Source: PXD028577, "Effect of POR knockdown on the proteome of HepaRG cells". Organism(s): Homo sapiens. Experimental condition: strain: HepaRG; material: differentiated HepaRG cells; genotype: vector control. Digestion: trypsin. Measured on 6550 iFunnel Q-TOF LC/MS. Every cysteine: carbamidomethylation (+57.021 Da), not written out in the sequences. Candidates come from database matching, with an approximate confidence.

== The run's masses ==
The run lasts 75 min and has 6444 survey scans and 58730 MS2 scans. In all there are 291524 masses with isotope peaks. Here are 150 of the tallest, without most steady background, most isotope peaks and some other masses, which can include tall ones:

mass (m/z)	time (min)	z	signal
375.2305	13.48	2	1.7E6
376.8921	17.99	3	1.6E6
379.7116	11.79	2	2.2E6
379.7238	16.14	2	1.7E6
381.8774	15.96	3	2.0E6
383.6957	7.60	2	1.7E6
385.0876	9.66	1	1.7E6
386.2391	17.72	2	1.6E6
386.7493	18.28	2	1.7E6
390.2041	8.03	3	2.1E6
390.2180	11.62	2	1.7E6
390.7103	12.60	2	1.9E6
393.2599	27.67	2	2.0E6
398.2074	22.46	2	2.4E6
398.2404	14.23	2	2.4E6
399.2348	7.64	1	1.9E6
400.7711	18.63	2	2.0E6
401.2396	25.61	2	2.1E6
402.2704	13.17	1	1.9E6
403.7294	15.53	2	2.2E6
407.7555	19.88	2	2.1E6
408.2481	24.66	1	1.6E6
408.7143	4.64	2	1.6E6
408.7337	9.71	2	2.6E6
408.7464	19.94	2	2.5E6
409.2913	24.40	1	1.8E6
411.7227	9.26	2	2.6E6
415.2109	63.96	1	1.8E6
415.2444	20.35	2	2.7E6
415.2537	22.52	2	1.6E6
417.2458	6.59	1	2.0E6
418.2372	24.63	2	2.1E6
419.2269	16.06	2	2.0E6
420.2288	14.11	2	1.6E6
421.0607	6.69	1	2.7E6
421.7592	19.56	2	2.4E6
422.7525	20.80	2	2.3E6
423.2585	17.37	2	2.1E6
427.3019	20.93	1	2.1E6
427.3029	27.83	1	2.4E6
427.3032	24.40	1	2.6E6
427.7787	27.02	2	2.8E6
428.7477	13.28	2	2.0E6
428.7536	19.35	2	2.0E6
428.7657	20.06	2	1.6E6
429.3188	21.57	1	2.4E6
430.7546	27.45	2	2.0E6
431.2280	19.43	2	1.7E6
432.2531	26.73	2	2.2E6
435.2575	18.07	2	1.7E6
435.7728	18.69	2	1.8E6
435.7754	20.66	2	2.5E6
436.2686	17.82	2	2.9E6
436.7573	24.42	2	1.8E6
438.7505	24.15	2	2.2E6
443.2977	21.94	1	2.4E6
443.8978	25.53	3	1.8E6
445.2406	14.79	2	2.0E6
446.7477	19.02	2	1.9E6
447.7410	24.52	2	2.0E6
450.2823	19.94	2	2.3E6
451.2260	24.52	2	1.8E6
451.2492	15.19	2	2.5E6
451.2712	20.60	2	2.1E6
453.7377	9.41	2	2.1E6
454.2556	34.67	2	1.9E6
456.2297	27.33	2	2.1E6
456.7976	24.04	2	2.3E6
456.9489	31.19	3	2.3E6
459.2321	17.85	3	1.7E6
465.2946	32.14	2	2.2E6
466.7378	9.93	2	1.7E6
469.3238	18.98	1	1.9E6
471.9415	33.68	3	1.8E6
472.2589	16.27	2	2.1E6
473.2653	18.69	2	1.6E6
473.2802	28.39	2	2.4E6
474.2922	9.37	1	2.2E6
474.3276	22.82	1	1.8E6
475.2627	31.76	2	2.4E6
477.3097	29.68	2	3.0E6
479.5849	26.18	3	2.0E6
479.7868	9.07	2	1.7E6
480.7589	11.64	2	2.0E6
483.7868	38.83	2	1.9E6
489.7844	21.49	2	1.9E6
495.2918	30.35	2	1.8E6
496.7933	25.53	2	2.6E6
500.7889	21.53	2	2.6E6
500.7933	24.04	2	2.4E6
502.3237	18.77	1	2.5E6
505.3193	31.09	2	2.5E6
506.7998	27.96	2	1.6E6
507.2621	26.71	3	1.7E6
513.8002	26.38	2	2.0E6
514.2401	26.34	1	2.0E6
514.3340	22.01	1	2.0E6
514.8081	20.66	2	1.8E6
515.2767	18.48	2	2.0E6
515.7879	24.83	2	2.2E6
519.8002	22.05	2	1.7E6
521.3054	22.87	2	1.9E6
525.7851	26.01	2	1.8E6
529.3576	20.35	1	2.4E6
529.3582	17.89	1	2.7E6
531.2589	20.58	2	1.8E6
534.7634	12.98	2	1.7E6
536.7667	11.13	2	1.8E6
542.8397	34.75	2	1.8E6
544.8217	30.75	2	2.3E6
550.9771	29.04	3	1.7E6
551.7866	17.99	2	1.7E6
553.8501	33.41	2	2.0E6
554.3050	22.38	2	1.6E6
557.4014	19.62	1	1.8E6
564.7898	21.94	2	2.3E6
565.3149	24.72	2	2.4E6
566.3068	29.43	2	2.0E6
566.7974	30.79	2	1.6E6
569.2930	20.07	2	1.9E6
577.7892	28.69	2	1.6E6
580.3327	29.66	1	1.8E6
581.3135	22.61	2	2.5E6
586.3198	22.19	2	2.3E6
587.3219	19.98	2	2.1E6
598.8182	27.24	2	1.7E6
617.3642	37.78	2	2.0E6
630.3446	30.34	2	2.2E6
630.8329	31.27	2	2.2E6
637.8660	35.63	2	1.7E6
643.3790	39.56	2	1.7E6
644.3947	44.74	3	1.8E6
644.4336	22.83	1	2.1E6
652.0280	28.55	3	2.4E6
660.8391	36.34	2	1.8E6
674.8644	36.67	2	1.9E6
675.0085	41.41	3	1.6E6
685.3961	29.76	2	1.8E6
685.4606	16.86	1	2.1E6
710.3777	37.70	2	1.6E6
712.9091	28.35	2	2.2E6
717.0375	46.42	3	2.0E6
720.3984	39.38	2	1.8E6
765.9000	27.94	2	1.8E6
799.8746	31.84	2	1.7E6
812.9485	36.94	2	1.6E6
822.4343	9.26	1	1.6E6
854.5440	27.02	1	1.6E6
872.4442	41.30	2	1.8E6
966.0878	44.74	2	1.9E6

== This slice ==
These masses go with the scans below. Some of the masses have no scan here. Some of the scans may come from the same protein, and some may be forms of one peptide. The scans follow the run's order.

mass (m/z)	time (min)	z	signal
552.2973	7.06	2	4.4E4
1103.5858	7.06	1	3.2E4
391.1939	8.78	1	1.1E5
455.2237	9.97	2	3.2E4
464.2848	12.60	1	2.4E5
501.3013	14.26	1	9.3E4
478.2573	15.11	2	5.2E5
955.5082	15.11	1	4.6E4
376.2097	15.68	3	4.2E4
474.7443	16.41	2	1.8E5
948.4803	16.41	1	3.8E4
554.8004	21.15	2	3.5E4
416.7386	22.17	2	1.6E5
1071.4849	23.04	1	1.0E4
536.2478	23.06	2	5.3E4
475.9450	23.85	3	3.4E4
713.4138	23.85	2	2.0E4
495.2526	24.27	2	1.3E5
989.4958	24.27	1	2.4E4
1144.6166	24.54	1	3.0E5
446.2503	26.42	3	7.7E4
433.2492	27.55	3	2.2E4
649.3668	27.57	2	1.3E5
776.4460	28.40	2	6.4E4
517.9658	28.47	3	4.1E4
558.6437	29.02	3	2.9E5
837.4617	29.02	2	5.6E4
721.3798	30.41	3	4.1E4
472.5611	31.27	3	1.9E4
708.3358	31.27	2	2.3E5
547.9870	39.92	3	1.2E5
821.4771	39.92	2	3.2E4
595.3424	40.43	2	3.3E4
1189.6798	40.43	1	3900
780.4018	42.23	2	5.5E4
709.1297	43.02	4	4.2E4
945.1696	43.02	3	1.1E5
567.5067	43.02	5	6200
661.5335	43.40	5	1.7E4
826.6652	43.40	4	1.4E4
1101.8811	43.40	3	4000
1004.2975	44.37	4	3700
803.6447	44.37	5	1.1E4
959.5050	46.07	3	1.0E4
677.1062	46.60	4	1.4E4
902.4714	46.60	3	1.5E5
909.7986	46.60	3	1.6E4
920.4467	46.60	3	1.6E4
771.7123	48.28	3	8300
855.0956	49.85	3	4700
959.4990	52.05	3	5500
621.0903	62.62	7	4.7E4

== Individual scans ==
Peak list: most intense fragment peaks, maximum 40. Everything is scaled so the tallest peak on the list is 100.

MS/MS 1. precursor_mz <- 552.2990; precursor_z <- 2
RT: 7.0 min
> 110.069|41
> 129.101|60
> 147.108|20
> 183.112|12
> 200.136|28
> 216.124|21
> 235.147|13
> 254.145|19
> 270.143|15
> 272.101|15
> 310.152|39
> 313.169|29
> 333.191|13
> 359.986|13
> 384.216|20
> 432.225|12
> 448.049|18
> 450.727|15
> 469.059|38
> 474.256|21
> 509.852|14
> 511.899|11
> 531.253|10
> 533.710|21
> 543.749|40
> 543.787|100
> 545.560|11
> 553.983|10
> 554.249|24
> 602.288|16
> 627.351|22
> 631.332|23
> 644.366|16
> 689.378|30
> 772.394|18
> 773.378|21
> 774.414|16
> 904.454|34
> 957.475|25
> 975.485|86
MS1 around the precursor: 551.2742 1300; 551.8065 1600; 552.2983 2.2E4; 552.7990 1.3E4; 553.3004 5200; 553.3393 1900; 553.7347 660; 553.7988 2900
Fragment assignments:
y1: 147.11
y5: 474.26
y7: 644.37
y9: 904.45
y10: 975.49
b2: 200.14
b5: 531.25
b8: 772.39
b9(2+): 450.73
b10: 957.48
y1-H2O: 129.10
y7-NH3: 627.35
b2-NH3: 183.11
b3-H2O: 313.17
prec-NH3(2+): 543.79
Shortlist:
  KAMEAVAAQGK (prob. 0.99)
From: Phosphoglycerate mutase 1 (PGAM1, P18669) (or a close relative)

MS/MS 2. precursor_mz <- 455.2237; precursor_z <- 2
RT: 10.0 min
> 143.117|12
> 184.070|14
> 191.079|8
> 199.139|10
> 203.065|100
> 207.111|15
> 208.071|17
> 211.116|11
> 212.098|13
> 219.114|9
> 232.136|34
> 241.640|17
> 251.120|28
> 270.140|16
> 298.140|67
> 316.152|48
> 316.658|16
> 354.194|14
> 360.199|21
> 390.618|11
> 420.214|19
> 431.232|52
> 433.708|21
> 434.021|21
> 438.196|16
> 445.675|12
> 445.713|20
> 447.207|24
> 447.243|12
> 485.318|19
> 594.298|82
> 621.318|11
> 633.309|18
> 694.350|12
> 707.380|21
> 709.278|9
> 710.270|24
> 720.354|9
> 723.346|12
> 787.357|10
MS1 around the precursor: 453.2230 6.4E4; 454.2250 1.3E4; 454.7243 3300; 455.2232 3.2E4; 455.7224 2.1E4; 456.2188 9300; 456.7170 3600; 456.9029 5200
Fragment assignments:
y2: 232.14
y3: 360.20
y4: 431.23
y5: 594.30
y6: 707.38
y6(2+): 354.19
b2: 203.07
b3: 316.15
b3-H2O: 298.14
Shortlist:
  DSLYAQGR (prob. 0.99)
From: Ribosomal protein eL42-like (RPL36AL, Q969Q0)

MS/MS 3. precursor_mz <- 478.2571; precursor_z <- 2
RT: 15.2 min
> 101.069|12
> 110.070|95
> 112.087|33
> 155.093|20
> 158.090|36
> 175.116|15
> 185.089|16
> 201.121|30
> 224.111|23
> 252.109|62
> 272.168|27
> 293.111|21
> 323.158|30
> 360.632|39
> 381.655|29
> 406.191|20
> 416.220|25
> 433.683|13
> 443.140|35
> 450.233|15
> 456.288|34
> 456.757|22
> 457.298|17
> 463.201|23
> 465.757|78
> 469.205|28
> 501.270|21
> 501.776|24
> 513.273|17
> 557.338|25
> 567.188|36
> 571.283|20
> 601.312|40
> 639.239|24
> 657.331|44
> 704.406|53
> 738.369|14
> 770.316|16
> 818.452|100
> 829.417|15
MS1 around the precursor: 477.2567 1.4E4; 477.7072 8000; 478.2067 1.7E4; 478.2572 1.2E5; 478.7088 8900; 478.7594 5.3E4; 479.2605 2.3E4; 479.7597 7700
Fragment assignments:
y1: 175.12
y4: 456.29
y5: 557.34
y6: 704.41
y7: 818.45
b2: 252.11
y1-NH3: 158.09
a2: 224.11
imm. H: 110.07
imm. R-NH3: 112.09
Shortlist:
  HNFTPLAR (prob. 0.99)
From: 3-ketoacyl-CoA thiolase, mitochondrial (ACAA2, P42765)

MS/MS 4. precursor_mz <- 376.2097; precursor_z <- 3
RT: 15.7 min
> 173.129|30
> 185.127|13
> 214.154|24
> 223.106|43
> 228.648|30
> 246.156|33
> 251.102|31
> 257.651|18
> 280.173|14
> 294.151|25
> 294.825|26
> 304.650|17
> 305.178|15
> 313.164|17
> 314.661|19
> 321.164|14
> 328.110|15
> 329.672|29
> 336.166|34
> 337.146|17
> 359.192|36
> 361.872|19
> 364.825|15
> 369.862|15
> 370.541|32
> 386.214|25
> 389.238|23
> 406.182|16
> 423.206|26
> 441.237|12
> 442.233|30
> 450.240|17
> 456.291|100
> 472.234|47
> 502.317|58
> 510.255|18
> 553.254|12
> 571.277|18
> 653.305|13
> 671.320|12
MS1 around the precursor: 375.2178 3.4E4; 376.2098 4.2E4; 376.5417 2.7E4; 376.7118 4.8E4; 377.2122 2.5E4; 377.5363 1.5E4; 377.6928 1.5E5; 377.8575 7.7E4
Fragment assignments: none made
Shortlist: unassigned

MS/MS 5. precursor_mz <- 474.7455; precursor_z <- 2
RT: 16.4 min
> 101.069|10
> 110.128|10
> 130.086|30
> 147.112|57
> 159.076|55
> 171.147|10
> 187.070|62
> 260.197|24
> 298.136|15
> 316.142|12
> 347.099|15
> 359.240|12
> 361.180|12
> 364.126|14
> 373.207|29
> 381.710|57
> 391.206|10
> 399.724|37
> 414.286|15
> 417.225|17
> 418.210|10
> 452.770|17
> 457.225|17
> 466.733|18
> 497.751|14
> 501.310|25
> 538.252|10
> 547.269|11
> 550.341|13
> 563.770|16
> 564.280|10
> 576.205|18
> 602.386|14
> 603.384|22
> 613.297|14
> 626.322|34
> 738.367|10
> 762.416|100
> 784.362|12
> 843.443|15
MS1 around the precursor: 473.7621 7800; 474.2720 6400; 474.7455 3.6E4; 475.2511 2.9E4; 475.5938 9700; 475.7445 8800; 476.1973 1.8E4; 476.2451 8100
Fragment assignments:
y1: 147.11
y2: 260.20
y5: 602.39
y6: 762.42
y6(2+): 381.71
y7(2+): 417.23
b2: 187.07
b3: 347.10
b5: 576.21
y1-NH3: 130.09
b7-H2O: 784.36
a2: 159.08
imm. Q: 101.07
Shortlist:
  DACQTLLK (prob. 0.99)
From: Aldehyde oxidase (AOX1, Q06278)

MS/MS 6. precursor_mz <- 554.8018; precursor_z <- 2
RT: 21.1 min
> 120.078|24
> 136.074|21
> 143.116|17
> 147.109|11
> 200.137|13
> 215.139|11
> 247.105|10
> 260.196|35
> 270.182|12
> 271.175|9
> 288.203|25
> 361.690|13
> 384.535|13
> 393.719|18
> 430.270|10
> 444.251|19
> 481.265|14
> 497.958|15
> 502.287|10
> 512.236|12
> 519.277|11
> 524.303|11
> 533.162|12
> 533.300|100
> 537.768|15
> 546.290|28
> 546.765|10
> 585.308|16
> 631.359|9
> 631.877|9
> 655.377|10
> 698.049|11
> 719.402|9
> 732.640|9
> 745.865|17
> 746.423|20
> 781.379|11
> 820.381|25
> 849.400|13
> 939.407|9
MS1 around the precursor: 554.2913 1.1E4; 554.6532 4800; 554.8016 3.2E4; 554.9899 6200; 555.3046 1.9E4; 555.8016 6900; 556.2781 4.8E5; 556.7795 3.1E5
Fragment assignments: none made
Shortlist: unknown

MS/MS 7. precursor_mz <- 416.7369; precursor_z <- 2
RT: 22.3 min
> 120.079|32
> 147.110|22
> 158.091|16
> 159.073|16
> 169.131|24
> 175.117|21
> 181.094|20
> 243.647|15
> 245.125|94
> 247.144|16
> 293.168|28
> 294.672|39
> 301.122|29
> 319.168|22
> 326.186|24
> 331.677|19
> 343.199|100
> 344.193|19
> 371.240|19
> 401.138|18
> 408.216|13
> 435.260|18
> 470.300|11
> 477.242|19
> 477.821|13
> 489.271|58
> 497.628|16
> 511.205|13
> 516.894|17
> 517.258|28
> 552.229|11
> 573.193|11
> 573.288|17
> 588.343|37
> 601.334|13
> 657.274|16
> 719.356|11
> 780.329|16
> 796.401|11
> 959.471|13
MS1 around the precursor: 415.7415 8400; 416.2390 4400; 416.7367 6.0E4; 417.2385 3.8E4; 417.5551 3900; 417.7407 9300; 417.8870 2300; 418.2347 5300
Fragment assignments:
y1: 175.12
y3: 319.17
y5: 489.27
y6: 588.34
y6(2+): 294.67
y7(2+): 343.20
b2: 245.13
b3: 344.19
y1-NH3: 158.09
b3-H2O: 326.19
prec-NH3(2+): 408.22
imm. F: 120.08
Shortlist:
  FPVGLGSR (prob. 0.99)
From: Aldehyde oxidase (AOX1, Q06278)

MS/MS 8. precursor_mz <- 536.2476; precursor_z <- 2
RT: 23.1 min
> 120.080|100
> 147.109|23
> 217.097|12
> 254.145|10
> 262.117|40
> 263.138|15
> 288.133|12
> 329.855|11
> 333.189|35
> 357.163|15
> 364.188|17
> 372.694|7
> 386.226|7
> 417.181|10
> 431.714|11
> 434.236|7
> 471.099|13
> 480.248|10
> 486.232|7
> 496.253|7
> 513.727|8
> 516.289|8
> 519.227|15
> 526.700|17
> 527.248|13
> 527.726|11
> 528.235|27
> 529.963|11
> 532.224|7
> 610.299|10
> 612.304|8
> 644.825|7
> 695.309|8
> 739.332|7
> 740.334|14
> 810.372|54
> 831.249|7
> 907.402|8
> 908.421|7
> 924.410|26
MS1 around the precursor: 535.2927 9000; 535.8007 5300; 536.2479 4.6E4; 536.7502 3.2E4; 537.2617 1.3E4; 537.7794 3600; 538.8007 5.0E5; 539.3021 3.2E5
Fragment assignments:
y1: 147.11
y2: 333.19
y3: 496.25
y4: 610.30
y5: 739.33
y6: 810.37
y7: 924.41
b2: 262.12
prec-NH3(2+): 527.73
imm. F: 120.08
Shortlist:
  FNAENYWK (prob. 0.99)
From: Aldehyde oxidase (AOX1, Q06278)

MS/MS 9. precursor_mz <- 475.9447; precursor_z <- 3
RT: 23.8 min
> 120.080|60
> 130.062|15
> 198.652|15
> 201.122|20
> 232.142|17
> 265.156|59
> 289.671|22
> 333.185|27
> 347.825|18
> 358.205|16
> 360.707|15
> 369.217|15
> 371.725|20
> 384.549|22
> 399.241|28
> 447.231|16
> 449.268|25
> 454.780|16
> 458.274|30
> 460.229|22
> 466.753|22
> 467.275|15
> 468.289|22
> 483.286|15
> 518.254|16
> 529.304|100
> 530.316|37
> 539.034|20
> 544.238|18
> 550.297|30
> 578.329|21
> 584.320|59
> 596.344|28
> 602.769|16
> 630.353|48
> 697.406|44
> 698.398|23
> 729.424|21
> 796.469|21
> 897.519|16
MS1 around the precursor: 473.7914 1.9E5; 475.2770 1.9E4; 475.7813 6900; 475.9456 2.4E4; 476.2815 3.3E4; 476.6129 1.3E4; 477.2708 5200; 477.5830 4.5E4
Fragment assignments:
y2: 232.14
y3: 333.19
y5: 529.30
y5(2+): 265.16
y6: 630.35
y7: 729.42
y10(2+): 550.30
b5: 584.32
b6: 697.41
b7: 796.47
b8: 897.52
b8(2+): 449.27
internal VT: 201.12
Shortlist:
  KVVPCLVTPVTGR (prob. 0.99)
From: Filamin-B (FLNB, O75369)

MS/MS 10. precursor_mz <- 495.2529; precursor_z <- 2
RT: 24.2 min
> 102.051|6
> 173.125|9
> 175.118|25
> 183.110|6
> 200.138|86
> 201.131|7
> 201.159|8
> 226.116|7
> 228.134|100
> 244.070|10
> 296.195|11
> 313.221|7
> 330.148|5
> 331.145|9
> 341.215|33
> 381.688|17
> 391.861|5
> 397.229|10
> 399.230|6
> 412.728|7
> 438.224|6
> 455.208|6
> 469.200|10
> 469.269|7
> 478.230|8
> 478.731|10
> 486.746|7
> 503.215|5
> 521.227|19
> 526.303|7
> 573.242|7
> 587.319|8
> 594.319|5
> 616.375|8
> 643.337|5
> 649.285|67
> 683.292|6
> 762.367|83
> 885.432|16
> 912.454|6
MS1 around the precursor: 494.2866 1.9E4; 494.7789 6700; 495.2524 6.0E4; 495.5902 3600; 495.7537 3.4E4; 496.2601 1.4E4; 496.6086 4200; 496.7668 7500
Fragment assignments:
y1: 175.12
y3: 521.23
y4: 649.29
y5: 762.37
y5(2+): 381.69
y6(2+): 438.22
b2: 228.13
b3: 341.22
b4: 469.27
y3-H2O: 503.22
a2: 200.14
a3: 313.22
Shortlist:
  NLIQCWR (prob. 0.99)
From: Aldehyde oxidase (AOX1, Q06278)

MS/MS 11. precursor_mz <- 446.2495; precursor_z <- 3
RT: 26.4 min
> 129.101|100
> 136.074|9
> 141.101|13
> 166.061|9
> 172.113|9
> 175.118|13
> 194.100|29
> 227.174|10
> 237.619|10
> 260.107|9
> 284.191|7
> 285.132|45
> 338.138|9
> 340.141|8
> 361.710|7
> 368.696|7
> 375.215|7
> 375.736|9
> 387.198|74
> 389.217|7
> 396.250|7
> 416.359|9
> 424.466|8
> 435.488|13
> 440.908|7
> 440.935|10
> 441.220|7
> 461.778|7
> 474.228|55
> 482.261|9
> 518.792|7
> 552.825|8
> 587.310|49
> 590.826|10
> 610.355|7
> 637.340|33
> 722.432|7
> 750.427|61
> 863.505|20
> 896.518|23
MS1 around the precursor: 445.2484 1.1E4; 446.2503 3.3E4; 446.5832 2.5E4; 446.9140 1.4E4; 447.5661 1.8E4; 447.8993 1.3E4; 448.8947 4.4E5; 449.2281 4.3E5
Fragment assignments:
y1: 175.12
y3: 387.20
y3(2+): 194.10
y4: 474.23
y4(2+): 237.62
y5: 587.31
y8: 896.52
y10(2+): 590.83
b4: 441.22
b6: 637.34
b7: 750.43
b8: 863.51
a2: 129.10
a7: 722.43
internal II: 227.17
internal FH: 285.13
Shortlist:
  GVFHPVIISPDR (prob. 0.99)
From: Aldehyde oxidase (AOX1, Q06278)

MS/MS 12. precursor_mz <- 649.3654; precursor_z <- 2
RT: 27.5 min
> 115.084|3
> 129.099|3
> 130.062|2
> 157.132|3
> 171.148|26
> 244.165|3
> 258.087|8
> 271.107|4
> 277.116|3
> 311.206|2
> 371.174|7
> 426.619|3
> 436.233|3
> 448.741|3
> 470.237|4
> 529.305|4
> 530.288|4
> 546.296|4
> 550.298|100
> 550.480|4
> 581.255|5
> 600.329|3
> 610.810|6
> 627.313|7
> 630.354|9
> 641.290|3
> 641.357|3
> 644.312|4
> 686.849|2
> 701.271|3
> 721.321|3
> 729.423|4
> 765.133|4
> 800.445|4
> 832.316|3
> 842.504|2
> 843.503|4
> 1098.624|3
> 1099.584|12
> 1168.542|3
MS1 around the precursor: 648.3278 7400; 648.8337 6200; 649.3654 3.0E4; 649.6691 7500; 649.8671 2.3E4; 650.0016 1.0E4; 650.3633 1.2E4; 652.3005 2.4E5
Against scan 9, the neutral mass is about 128.10 Da lighter. The peaks in common include that scan's y5, y6, y7 and y10(2+).
Fragment assignments:
y5: 529.31
y6: 630.35
y7: 729.42
y8: 842.50
y10: 1099.58
y10(2+): 550.30
a2: 171.15
internal PC: 258.09
internal PCL: 371.17
internal VPCL: 470.24
Shortlist:
  VVPCLVTPVTGR (prob. 0.90)
From: Filamin-B (FLNB, O75369)

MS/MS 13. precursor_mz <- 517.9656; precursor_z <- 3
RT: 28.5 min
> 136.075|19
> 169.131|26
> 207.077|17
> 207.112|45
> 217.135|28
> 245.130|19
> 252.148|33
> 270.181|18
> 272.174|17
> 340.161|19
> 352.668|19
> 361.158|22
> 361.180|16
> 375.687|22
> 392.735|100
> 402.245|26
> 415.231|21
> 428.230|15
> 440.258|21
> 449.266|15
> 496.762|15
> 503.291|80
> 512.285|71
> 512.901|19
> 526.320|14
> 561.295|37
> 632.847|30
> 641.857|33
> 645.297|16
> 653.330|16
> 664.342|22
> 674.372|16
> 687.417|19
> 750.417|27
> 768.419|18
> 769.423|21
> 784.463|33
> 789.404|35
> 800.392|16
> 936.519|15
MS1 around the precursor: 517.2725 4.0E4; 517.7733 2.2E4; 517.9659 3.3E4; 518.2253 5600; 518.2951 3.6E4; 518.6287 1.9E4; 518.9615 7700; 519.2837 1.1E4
Fragment assignments:
y3: 402.25
y4: 503.29
y4(2+): 252.15
y6: 687.42
y7: 784.46
y7(2+): 392.74
y11(2+): 641.86
b3: 270.18
b7: 768.42
b9: 936.52
y11-H2O(2+): 632.85
b7-H2O: 750.42
prec-NH3(3+): 512.29
Shortlist:
  VGIPK(carb)ETPALTINR (prob. 0.35)
From: 3-ketoacyl-CoA thiolase, mitochondrial (ACAA2, P42765), if the peptide is right

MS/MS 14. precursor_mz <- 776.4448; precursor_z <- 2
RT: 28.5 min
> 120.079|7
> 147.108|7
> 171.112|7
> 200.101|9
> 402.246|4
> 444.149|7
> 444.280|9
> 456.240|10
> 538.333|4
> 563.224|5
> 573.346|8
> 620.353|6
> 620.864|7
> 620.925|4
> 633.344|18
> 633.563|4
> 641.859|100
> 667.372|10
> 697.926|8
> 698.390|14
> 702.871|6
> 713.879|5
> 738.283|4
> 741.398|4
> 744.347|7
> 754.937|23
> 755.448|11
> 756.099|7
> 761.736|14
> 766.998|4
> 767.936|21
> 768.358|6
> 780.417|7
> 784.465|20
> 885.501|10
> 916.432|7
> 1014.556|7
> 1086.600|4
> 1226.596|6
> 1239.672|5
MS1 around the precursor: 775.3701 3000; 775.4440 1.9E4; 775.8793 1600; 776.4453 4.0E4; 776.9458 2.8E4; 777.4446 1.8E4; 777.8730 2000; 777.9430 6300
Fragment assignments:
y3: 402.25
y7: 784.47
y8: 885.50
y9: 1014.56
y11(2+): 641.86
y12(2+): 698.39
b5: 538.33
b6: 667.37
y11-NH3(2+): 633.34
prec-NH3(2+): 767.94
internal GI: 171.11
Shortlist:
  VGIPK(carb)ETPALTINR (prob. 0.25)
  (carb)-VGIPKETPALTINR (prob. 0.15)
From: 3-ketoacyl-CoA thiolase, mitochondrial (ACAA2, P42765), if the peptide is right

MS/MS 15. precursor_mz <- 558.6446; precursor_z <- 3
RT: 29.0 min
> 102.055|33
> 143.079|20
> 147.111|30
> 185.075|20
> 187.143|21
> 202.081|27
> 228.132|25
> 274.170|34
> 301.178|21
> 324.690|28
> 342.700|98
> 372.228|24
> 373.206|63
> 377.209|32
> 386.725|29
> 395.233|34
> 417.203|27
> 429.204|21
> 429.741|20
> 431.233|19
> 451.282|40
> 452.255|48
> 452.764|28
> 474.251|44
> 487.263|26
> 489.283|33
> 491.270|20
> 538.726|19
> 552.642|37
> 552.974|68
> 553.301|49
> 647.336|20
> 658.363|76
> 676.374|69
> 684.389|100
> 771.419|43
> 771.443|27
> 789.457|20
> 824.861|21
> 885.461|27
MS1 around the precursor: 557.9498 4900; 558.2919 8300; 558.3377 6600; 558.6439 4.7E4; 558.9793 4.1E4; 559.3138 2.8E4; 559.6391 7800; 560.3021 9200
Fragment assignments:
y1: 147.11
y3: 373.21
y4: 474.25
y6: 684.39
y6(2+): 342.70
y7: 771.42
y8: 885.46
b7: 676.37
b8: 789.46
b8(2+): 395.23
b9(2+): 452.26
y7-H2O(2+): 377.21
y9-NH3(2+): 491.27
b7-H2O: 658.36
b8-H2O: 771.44
b10-NH3(2+): 487.26
prec-H2O(3+): 552.64
prec-NH3(3+): 552.97
internal NS: 202.08
internal LN: 228.13
imm. E: 102.06
Shortlist:
  GLHGPLTLNSPLTPEK (prob. 0.90)
From: Aldehyde oxidase (AOX1, Q06278)

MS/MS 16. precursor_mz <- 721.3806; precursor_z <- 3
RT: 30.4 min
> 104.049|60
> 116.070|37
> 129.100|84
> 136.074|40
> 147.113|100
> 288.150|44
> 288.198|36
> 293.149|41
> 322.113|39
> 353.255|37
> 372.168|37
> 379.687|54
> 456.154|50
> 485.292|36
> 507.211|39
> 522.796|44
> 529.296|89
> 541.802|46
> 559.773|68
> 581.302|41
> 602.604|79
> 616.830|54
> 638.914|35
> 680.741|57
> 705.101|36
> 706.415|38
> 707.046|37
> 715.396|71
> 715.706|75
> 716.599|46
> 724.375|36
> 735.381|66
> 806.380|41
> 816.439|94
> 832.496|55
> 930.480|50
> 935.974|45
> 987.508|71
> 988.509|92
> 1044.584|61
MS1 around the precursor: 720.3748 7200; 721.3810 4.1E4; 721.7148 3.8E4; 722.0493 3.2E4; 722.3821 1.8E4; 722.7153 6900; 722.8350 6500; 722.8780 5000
Fragment assignments:
y1: 147.11
y5: 529.30
y7: 715.40
y8: 816.44
y9: 930.48
y10: 987.51
y11(2+): 559.77
b6: 735.38
b9: 1044.58
b9(2+): 522.80
b11(2+): 616.83
b13(2+): 724.38
y1-H2O: 129.10
prec-NH3(3+): 715.71
imm. Y: 136.07
Shortlist:
  FKYPQAPVIMGNTSVGPEVK (prob. 0.90)
From: Aldehyde oxidase (AOX1, Q06278)

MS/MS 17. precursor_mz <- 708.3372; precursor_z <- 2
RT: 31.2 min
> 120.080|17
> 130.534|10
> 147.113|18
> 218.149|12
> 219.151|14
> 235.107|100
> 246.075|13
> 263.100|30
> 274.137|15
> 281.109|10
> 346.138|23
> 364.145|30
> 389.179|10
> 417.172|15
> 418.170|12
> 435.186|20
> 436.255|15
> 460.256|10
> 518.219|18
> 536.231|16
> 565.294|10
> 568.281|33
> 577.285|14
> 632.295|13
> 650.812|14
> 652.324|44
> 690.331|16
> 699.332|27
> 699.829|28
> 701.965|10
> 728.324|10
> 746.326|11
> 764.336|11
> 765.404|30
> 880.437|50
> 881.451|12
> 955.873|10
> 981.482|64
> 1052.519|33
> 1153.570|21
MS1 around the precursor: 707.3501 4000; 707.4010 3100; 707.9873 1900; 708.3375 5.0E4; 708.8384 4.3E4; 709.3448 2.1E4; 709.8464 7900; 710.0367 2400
Fragment assignments:
y1: 147.11
y2: 218.15
y4: 436.26
y5: 565.29
y6: 652.32
y7: 765.40
y8: 880.44
y9: 981.48
y10: 1052.52
y11: 1153.57
y11(2+): 577.29
y12(2+): 650.81
b2: 263.10
b3: 364.15
b4: 435.19
b5: 536.23
b7: 764.34
y11-H2O(2+): 568.28
b3-H2O: 346.14
b4-H2O: 417.17
b5-H2O: 518.22
b7-H2O: 746.33
a2: 235.11
prec-H2O(2+): 699.33
prec-NH3(2+): 699.83
internal TAT: 274.14
imm. F: 120.08
Shortlist:
  DFTATDLSEFAAK (prob. 0.99)
From: 3-ketoacyl-CoA thiolase, mitochondrial (ACAA2, P42765)

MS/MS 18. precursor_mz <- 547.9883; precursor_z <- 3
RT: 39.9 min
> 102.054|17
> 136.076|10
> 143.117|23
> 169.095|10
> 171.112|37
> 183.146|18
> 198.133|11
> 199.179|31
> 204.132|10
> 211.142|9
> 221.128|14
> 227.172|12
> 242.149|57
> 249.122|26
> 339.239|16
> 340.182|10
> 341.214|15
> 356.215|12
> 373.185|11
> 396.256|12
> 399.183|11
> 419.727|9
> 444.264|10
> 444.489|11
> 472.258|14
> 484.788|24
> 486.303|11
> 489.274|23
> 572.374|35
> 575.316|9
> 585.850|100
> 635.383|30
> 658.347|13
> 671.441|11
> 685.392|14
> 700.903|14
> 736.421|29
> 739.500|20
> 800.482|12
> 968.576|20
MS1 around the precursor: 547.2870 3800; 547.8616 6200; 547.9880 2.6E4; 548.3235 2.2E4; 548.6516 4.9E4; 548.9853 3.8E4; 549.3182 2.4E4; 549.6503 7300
Fragment assignments:
y5: 489.27
y7: 685.39
y11(2+): 585.85
y12(2+): 635.38
y13(2+): 700.90
y14(2+): 736.42
b2: 171.11
b3: 242.15
b4: 373.19
b5: 472.26
a2: 143.12
a5: 444.26
internal PL: 211.14
internal PLK: 339.24
internal PLKF: 486.30
Shortlist:
  GLAMVPLKFPVGLGSR (prob. 0.90)
From: Aldehyde oxidase (AOX1, Q06278)

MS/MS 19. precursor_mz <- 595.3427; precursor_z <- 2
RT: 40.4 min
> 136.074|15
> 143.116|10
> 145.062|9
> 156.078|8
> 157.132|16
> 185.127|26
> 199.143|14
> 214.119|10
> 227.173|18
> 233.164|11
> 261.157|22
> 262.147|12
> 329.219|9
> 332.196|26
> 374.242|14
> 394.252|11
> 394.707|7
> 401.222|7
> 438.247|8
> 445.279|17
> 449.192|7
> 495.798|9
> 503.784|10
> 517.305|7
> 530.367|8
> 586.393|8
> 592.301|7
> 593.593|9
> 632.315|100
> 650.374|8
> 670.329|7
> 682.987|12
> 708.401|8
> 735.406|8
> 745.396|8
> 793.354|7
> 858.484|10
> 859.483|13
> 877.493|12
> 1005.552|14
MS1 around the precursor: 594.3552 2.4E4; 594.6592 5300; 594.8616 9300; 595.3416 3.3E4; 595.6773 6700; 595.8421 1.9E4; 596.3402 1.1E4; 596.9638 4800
Fragment assignments:
y2: 262.15
y5: 632.32
y6: 745.40
y7: 858.48
y8: 1005.55
b2: 185.13
b3: 332.20
b4: 445.28
a2: 157.13
internal LL: 227.17
internal LF-CO: 233.16
internal LF: 261.16
internal LFL: 374.24
Shortlist:
  ALFLLPCISR (prob. 0.99)
From: Metalloreductase STEAP3 (STEAP3, Q658P3)

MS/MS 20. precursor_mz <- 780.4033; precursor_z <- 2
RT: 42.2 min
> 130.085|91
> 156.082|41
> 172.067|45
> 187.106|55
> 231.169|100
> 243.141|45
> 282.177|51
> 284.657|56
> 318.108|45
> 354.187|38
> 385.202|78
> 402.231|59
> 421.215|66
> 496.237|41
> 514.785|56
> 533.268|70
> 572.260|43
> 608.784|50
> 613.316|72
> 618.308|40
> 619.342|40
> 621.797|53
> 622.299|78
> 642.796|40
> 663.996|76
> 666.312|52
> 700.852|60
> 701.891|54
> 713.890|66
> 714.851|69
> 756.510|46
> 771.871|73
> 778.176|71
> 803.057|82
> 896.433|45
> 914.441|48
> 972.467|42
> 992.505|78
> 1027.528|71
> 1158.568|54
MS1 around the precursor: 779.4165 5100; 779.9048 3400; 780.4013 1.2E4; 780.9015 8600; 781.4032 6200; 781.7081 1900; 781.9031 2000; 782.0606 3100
Fragment assignments:
y2: 231.17
y4: 402.23
y5: 533.27
b2: 187.11
b6: 613.32
b9: 914.44
b10: 1027.53
b11: 1158.57
y4-NH3: 385.20
b5-H2O: 496.24
b9-H2O: 896.43
Shortlist:
  VSPETVDSVIMGNVL (prob. 0.90)
From: 3-ketoacyl-CoA thiolase, mitochondrial (ACAA2, P42765)

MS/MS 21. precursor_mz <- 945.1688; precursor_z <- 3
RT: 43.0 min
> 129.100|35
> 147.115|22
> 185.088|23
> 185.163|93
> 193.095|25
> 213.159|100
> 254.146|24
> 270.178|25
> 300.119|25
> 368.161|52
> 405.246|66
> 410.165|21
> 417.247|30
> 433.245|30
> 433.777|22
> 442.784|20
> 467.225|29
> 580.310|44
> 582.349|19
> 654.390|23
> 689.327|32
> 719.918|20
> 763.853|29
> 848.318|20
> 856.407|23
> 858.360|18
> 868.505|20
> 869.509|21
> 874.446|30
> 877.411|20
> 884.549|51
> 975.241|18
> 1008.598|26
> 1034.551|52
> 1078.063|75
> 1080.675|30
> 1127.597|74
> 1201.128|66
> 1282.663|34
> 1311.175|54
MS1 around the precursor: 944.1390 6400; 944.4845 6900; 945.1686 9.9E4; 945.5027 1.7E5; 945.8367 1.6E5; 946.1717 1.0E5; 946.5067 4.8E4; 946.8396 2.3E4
Fragment assignments:
y1: 147.12
y9: 884.55
y9(2+): 442.78
y11: 1080.68
y15(2+): 719.92
y18(2+): 868.51
y21(2+): 1034.55
y22(2+): 1078.06
y23(2+): 1127.60
y24(2+): 1201.13
y25(2+): 1282.66
y26(2+): 1311.18
y26(3+): 874.45
b2: 213.16
b3: 270.18
b4: 433.25
b5: 580.31
y1-H2O: 129.10
y9-H2O(2+): 433.78
a2: 185.16
a4: 405.25
internal DPS: 300.12
internal GYF: 368.16
internal VGYF: 467.23
Shortlist:
  IVGYFVSGCDPSIMGIGPVPAISGALKK (prob. 0.90)
From: 3-ketoacyl-CoA thiolase, mitochondrial (ACAA2, P42765)

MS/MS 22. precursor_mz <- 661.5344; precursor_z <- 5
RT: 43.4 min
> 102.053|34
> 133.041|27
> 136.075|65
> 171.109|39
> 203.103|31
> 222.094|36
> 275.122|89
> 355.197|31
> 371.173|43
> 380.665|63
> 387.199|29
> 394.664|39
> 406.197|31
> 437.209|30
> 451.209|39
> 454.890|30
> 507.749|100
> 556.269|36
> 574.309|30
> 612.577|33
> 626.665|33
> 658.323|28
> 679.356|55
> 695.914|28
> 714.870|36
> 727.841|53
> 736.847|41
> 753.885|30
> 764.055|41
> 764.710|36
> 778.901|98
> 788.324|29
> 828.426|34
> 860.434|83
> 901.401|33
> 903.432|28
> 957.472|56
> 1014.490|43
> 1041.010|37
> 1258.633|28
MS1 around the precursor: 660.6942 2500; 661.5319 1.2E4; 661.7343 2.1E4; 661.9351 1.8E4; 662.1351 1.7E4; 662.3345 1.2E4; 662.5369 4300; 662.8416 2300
Fragment assignments:
y6: 658.32
y8: 828.43
y9: 957.47
y12: 1258.63
y13(2+): 679.36
y14(2+): 714.87
y16(2+): 778.90
y17(2+): 860.43
y22(3+): 764.06
b2: 275.12
b7: 788.32
b7(2+): 394.66
b8: 901.40
b8(2+): 451.21
b9: 1014.49
b9(2+): 507.75
b10(2+): 556.27
b13-NH3(2+): 727.84
internal TT: 203.10
internal PIC: 371.17
imm. E: 102.05
imm. C(cam): 133.04
imm. Y: 136.08
Shortlist:
  HHPANACLIPICSLYGAAVTTVEGIGSTHTR (prob. 0.90)
From: Aldehyde oxidase (AOX1, Q06278)

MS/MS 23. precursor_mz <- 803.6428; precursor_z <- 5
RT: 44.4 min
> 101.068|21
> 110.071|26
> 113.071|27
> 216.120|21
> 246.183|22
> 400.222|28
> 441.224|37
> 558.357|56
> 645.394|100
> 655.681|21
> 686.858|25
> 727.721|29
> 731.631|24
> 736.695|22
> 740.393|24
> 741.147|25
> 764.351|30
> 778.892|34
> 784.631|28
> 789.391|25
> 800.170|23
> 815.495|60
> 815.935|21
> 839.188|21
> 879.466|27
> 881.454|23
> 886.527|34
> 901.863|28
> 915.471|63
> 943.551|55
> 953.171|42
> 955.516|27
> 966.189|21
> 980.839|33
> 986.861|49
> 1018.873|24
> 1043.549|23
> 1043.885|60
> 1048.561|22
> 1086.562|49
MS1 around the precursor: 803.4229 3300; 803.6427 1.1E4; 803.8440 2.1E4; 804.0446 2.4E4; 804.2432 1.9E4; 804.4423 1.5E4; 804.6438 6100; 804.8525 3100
Fragment assignments:
y2: 246.18
y5: 558.36
y6: 645.39
y8: 815.50
y9: 886.53
y10: 943.55
b4: 441.22
b25(3+): 915.47
b26(3+): 953.17
b27(3+): 986.86
b29(3+): 1043.55
y19-NH3(2+): 955.52
imm. H: 110.07
b29(3+)+i: 1043.89
Shortlist:
  GVFHPVIISPDRIEELSVVNHAYNGLTLGAGLSLAQVK (prob. 0.90)
From: Aldehyde oxidase (AOX1, Q06278)

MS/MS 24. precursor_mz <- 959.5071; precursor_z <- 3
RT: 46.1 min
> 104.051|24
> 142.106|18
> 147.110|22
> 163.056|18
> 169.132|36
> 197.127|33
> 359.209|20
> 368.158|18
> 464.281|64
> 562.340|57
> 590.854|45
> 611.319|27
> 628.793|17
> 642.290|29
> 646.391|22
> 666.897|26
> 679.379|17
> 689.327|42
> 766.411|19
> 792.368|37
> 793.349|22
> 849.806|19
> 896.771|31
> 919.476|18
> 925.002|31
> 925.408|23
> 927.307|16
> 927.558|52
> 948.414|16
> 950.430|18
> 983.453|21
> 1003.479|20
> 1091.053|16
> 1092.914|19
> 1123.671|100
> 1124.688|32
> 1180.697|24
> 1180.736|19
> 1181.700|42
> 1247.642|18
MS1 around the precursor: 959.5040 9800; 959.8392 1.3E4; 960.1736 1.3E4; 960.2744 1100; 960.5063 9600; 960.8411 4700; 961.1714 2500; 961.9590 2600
Fragment assignments:
y6: 646.39
y9: 927.56
y9(2+): 464.28
y11: 1123.67
y11(2+): 562.34
y12: 1180.70
y12(2+): 590.85
b6: 679.38
b7: 766.41
b9: 983.45
y14-H2O(2+): 666.90
y22-NH3(2+): 1091.05
internal PV-CO: 169.13
internal PV: 197.13
internal GYF: 368.16
imm. M: 104.05
Shortlist:
  IVGYFVSGCDPSIMGIGPVPAISGALKK(carb) (prob. 0.35)
From: 3-ketoacyl-CoA thiolase, mitochondrial (ACAA2, P42765), if the peptide is right

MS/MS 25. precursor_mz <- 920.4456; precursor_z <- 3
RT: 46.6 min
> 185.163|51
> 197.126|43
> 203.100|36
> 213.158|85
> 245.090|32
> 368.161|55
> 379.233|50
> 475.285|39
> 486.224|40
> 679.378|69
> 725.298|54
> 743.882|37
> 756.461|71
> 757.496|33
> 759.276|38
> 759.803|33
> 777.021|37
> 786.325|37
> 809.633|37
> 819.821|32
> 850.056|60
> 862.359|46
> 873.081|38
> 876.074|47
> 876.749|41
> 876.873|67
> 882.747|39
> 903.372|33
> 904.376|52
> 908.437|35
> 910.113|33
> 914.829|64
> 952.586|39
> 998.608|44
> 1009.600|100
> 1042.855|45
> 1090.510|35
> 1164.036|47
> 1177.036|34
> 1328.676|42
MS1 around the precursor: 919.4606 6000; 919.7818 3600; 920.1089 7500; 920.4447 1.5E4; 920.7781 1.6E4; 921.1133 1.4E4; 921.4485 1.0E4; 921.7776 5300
Fragment assignments:
y5: 475.29
y8: 756.46
y10: 952.59
y11: 1009.60
y22(2+): 1090.51
y23(2+): 1164.04
b2: 213.16
b6: 679.38
a2: 185.16
internal GYF: 368.16
Shortlist:
  IVGYFVSGCDPSIM(ox)GIGPVPAISGALK and a calcium ion in place of two protons (+37.947 Da), position not fixed by the fragments (prob. 0.40)
From: 3-ketoacyl-CoA thiolase, mitochondrial (ACAA2, P42765), if the peptide is right

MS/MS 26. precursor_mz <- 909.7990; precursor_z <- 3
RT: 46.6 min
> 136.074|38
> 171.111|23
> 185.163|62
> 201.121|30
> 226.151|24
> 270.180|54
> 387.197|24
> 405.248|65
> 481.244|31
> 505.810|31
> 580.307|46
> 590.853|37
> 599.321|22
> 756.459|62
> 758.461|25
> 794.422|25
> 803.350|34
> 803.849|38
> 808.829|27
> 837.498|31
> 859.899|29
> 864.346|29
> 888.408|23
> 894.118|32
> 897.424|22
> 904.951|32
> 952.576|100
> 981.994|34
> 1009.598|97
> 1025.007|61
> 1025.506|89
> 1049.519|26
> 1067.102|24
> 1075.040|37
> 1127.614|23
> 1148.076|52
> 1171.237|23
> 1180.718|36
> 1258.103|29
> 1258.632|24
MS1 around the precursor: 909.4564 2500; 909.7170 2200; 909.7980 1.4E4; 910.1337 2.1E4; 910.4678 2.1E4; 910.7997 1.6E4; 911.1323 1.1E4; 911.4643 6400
Fragment assignments:
y8: 756.46
y10: 952.58
y11: 1009.60
y21(2+): 1025.01
y23(2+): 1148.08
y25(2+): 1258.10
b3: 270.18
b5: 580.31
a2: 185.16
internal PSIMGI: 599.32
imm. Y: 136.07
y21(2+)+i: 1025.51
Shortlist:
  IVGYFVSGCDPSIMGIGPVPAISGALK, carrying a sodium ion in place of a proton (+21.982 Da) at an undetermined site (prob. 0.40)
From: 3-ketoacyl-CoA thiolase, mitochondrial (ACAA2, P42765), if the peptide is right

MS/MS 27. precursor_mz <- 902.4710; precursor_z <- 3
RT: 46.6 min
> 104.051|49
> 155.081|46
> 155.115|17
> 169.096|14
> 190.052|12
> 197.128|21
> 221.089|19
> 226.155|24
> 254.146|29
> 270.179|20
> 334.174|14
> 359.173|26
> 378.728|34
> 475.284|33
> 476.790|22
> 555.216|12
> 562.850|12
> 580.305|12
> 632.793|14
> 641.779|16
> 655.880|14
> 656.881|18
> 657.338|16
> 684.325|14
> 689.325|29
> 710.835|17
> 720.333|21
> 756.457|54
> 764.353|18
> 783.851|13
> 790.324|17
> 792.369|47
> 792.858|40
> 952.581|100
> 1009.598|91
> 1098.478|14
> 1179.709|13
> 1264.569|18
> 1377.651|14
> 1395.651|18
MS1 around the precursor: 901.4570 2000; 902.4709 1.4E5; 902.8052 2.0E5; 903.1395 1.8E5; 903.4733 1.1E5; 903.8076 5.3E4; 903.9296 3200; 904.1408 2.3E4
Compared with scan 21, the neutral mass is about 128.09 Da lighter. Recurring here: scan 21's b3 and b5. Moved by the same mass, divided by the ion's charge: that scan's y9 to 756.46 (y8 here), y9(2+) to 378.73 (y8(2+) here), y11 to 952.58 (y10 here), y15(2+) to 655.88 (y14(2+) here).
Fragment assignments:
y5: 475.28
y8: 756.46
y8(2+): 378.73
y10: 952.58
y10(2+): 476.79
y11: 1009.60
y13: 1179.71
y14(2+): 655.88
b3: 270.18
b5: 580.31
b10: 1098.48
b13: 1395.65
b12-H2O: 1264.57
b13-H2O: 1377.65
internal GP: 155.08
internal PA: 169.10
internal PV: 197.13
internal GY: 221.09
internal GPV: 254.15
internal FVS: 334.17
internal MGIG: 359.17
imm. M: 104.05
Shortlist:
  IVGYFVSGCDPSIMGIGPVPAISGALK (prob. 0.90)
From: 3-ketoacyl-CoA thiolase, mitochondrial (ACAA2, P42765)

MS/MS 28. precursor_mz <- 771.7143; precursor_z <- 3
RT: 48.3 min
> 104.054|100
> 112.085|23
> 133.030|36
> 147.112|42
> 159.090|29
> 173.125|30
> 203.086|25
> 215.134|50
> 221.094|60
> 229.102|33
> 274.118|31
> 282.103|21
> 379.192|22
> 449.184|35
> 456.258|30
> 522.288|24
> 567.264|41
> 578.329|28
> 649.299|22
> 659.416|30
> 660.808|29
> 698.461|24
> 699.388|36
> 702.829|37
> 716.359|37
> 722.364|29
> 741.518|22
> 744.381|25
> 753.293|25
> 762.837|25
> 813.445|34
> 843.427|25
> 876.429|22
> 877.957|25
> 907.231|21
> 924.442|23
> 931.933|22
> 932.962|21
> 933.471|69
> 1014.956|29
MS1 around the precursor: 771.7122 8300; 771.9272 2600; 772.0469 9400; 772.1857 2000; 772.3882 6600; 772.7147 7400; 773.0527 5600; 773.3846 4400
Fragment assignments:
y2: 221.09
y4: 449.18
b7: 843.43
b15(2+): 876.43
b16(2+): 932.96
y2-H2O: 203.09
b16-NH3(2+): 924.44
a2: 215.13
imm. M: 104.05
imm. W: 159.09
Shortlist:
  LEDSLWVSLTDQHVQLPMAM (prob. 0.60)
From: 3-ketoacyl-CoA thiolase, mitochondrial (ACAA2, P42765), if the peptide is right

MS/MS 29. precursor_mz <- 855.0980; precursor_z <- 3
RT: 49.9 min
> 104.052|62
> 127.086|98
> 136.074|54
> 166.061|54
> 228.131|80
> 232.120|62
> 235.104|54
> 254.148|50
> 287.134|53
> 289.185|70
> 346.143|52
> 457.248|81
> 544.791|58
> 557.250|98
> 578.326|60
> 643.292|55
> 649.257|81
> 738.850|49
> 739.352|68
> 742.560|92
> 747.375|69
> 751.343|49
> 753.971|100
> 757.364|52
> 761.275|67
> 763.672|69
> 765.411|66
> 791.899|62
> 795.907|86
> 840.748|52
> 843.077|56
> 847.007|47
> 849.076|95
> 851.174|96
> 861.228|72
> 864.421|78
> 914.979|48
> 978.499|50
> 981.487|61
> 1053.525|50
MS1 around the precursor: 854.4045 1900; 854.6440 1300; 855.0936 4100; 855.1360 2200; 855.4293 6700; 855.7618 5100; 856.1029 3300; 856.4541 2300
Fragment assignments:
y3: 289.19
y7: 765.41
y9: 981.49
b8: 751.34
b9: 864.42
b15(2+): 791.90
b14-H2O(2+): 747.38
prec-H2O(3+): 849.08
imm. Y: 136.07
Shortlist:
  TPFGAYGGLLK(carb)DFTATDLSEFAAK (prob. 0.35)
From: 3-ketoacyl-CoA thiolase, mitochondrial (ACAA2, P42765), if the peptide is right

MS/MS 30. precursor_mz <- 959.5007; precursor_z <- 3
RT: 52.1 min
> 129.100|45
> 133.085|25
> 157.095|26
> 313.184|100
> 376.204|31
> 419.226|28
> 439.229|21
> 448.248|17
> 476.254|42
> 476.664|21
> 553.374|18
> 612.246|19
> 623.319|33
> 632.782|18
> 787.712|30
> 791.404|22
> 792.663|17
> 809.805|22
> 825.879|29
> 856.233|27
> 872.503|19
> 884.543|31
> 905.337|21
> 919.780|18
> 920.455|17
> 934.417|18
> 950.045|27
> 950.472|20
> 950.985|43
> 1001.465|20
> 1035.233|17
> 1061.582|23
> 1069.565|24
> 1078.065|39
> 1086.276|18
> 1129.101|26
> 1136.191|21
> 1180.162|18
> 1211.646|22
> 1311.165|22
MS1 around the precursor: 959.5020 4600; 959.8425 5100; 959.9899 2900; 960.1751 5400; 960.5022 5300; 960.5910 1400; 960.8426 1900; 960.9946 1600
Fragment assignments:
y9: 884.54
y22(2+): 1078.07
y26(2+): 1311.17
b1: 157.10
b3: 313.18
b4: 476.25
b5: 623.32
y22-NH3(2+): 1069.57
b7-H2O: 791.40
a1: 129.10
Shortlist:
  (carb)-IVGYFVSGCDPSIMGIGPVPAISGALKK (prob. 0.40)
From: 3-ketoacyl-CoA thiolase, mitochondrial (ACAA2, P42765), if the peptide is right

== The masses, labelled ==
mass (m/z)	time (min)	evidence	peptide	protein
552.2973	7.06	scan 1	KAMEAVAAQGK	PGAM1 (or a close relative)
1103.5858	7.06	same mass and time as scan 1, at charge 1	KAMEAVAAQGK	PGAM1 (or a close relative)
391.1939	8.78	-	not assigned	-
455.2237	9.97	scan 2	DSLYAQGR	RPL36AL
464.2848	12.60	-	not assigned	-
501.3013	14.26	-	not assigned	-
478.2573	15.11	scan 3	HNFTPLAR	ACAA2
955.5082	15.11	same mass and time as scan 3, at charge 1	HNFTPLAR	ACAA2
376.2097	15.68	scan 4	not assigned	-
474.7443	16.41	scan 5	DACQTLLK	AOX1
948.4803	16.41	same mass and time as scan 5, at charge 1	DACQTLLK	AOX1
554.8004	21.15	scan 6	not assigned	-
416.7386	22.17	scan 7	FPVGLGSR	AOX1
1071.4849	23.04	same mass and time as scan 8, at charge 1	FNAENYWK	AOX1
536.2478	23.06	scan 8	FNAENYWK	AOX1
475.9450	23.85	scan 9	KVVPCLVTPVTGR	FLNB
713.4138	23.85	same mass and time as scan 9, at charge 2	KVVPCLVTPVTGR	FLNB
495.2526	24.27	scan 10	NLIQCWR	AOX1
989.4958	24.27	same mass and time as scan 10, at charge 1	NLIQCWR	AOX1
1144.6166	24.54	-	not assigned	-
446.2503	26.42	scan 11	GVFHPVIISPDR	AOX1
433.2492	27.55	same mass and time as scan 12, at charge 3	VVPCLVTPVTGR	FLNB
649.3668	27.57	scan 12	VVPCLVTPVTGR	FLNB
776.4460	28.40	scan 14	VGIPK(carb)ETPALTINR (only a guess)	ACAA2, if the peptide is right
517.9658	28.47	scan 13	VGIPK(carb)ETPALTINR (only a guess)	ACAA2, if the peptide is right
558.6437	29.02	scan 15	GLHGPLTLNSPLTPEK	AOX1
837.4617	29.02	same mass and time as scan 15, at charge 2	GLHGPLTLNSPLTPEK	AOX1
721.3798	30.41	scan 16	FKYPQAPVIMGNTSVGPEVK	AOX1
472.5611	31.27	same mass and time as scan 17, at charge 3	DFTATDLSEFAAK	ACAA2
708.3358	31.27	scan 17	DFTATDLSEFAAK	ACAA2
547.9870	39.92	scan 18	GLAMVPLKFPVGLGSR	AOX1
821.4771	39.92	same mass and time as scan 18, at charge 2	GLAMVPLKFPVGLGSR	AOX1
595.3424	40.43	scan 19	ALFLLPCISR	STEAP3
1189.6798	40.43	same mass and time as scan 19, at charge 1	ALFLLPCISR	STEAP3
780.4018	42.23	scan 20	VSPETVDSVIMGNVL	ACAA2
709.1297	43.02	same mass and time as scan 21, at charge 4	IVGYFVSGCDPSIMGIGPVPAISGALKK	ACAA2
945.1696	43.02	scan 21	IVGYFVSGCDPSIMGIGPVPAISGALKK	ACAA2
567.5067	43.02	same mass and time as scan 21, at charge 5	IVGYFVSGCDPSIMGIGPVPAISGALKK	ACAA2
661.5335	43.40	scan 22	HHPANACLIPICSLYGAAVTTVEGIGSTHTR	AOX1
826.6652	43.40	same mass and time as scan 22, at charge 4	HHPANACLIPICSLYGAAVTTVEGIGSTHTR	AOX1
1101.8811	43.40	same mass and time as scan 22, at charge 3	HHPANACLIPICSLYGAAVTTVEGIGSTHTR	AOX1
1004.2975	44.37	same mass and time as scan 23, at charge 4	GVFHPVIISPDRIEELSVVNHAYNGLTLGAGLSLAQVK	AOX1
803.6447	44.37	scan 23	GVFHPVIISPDRIEELSVVNHAYNGLTLGAGLSLAQVK	AOX1
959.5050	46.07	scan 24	IVGYFVSGCDPSIMGIGPVPAISGALKK(carb) (only a guess)	ACAA2, if the peptide is right
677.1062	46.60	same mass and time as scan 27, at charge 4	IVGYFVSGCDPSIMGIGPVPAISGALK	ACAA2
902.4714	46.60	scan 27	IVGYFVSGCDPSIMGIGPVPAISGALK	ACAA2
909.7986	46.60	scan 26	IVGYFVSGCDPSIMGIGPVPAISGALK and a sodium ion in place of a proton (+21.982 Da), position not fixed by the fragments (only a guess)	ACAA2, if the peptide is right
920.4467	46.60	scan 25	IVGYFVSGCDPSIM(ox)GIGPVPAISGALK + a calcium ion in place of two protons (+37.947 Da) (site open) (only a guess)	ACAA2, if the peptide is right
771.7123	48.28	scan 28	LEDSLWVSLTDQHVQLPMAM (uncertain)	ACAA2, if the peptide is right
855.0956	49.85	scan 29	TPFGAYGGLLK(carb)DFTATDLSEFAAK (only a guess)	ACAA2, if the peptide is right
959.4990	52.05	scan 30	(carb)-IVGYFVSGCDPSIMGIGPVPAISGALKK (only a guess)	ACAA2, if the peptide is right
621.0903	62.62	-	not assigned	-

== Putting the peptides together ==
- Scans 3, 17, 20, 21 and 27: 5 peptides of 3-ketoacyl-CoA thiolase, mitochondrial (ACAA2, P42765). These scans cover residues 26-38, 46-60 and 271-306 of its 397 residues. Scans 13, 14, 24, 25, 26, 28, 29 and 30 may belong here too.
- Scans 5, 7, 8, 10, 11, 15, 16, 18, 22 and 23: 10 peptides of Aldehyde oxidase (AOX1, Q06278). These scans cover residues 68-98, 257-276, 279-316, 972-978, 996-1003, 1006-1021, 1101-1108 and 1295-1310 of its 1338 residues.
- Scans 9 and 12: 2 peptides of Filamin-B (FLNB, O75369). These scans cover residues 987-999 of its 2602 residues.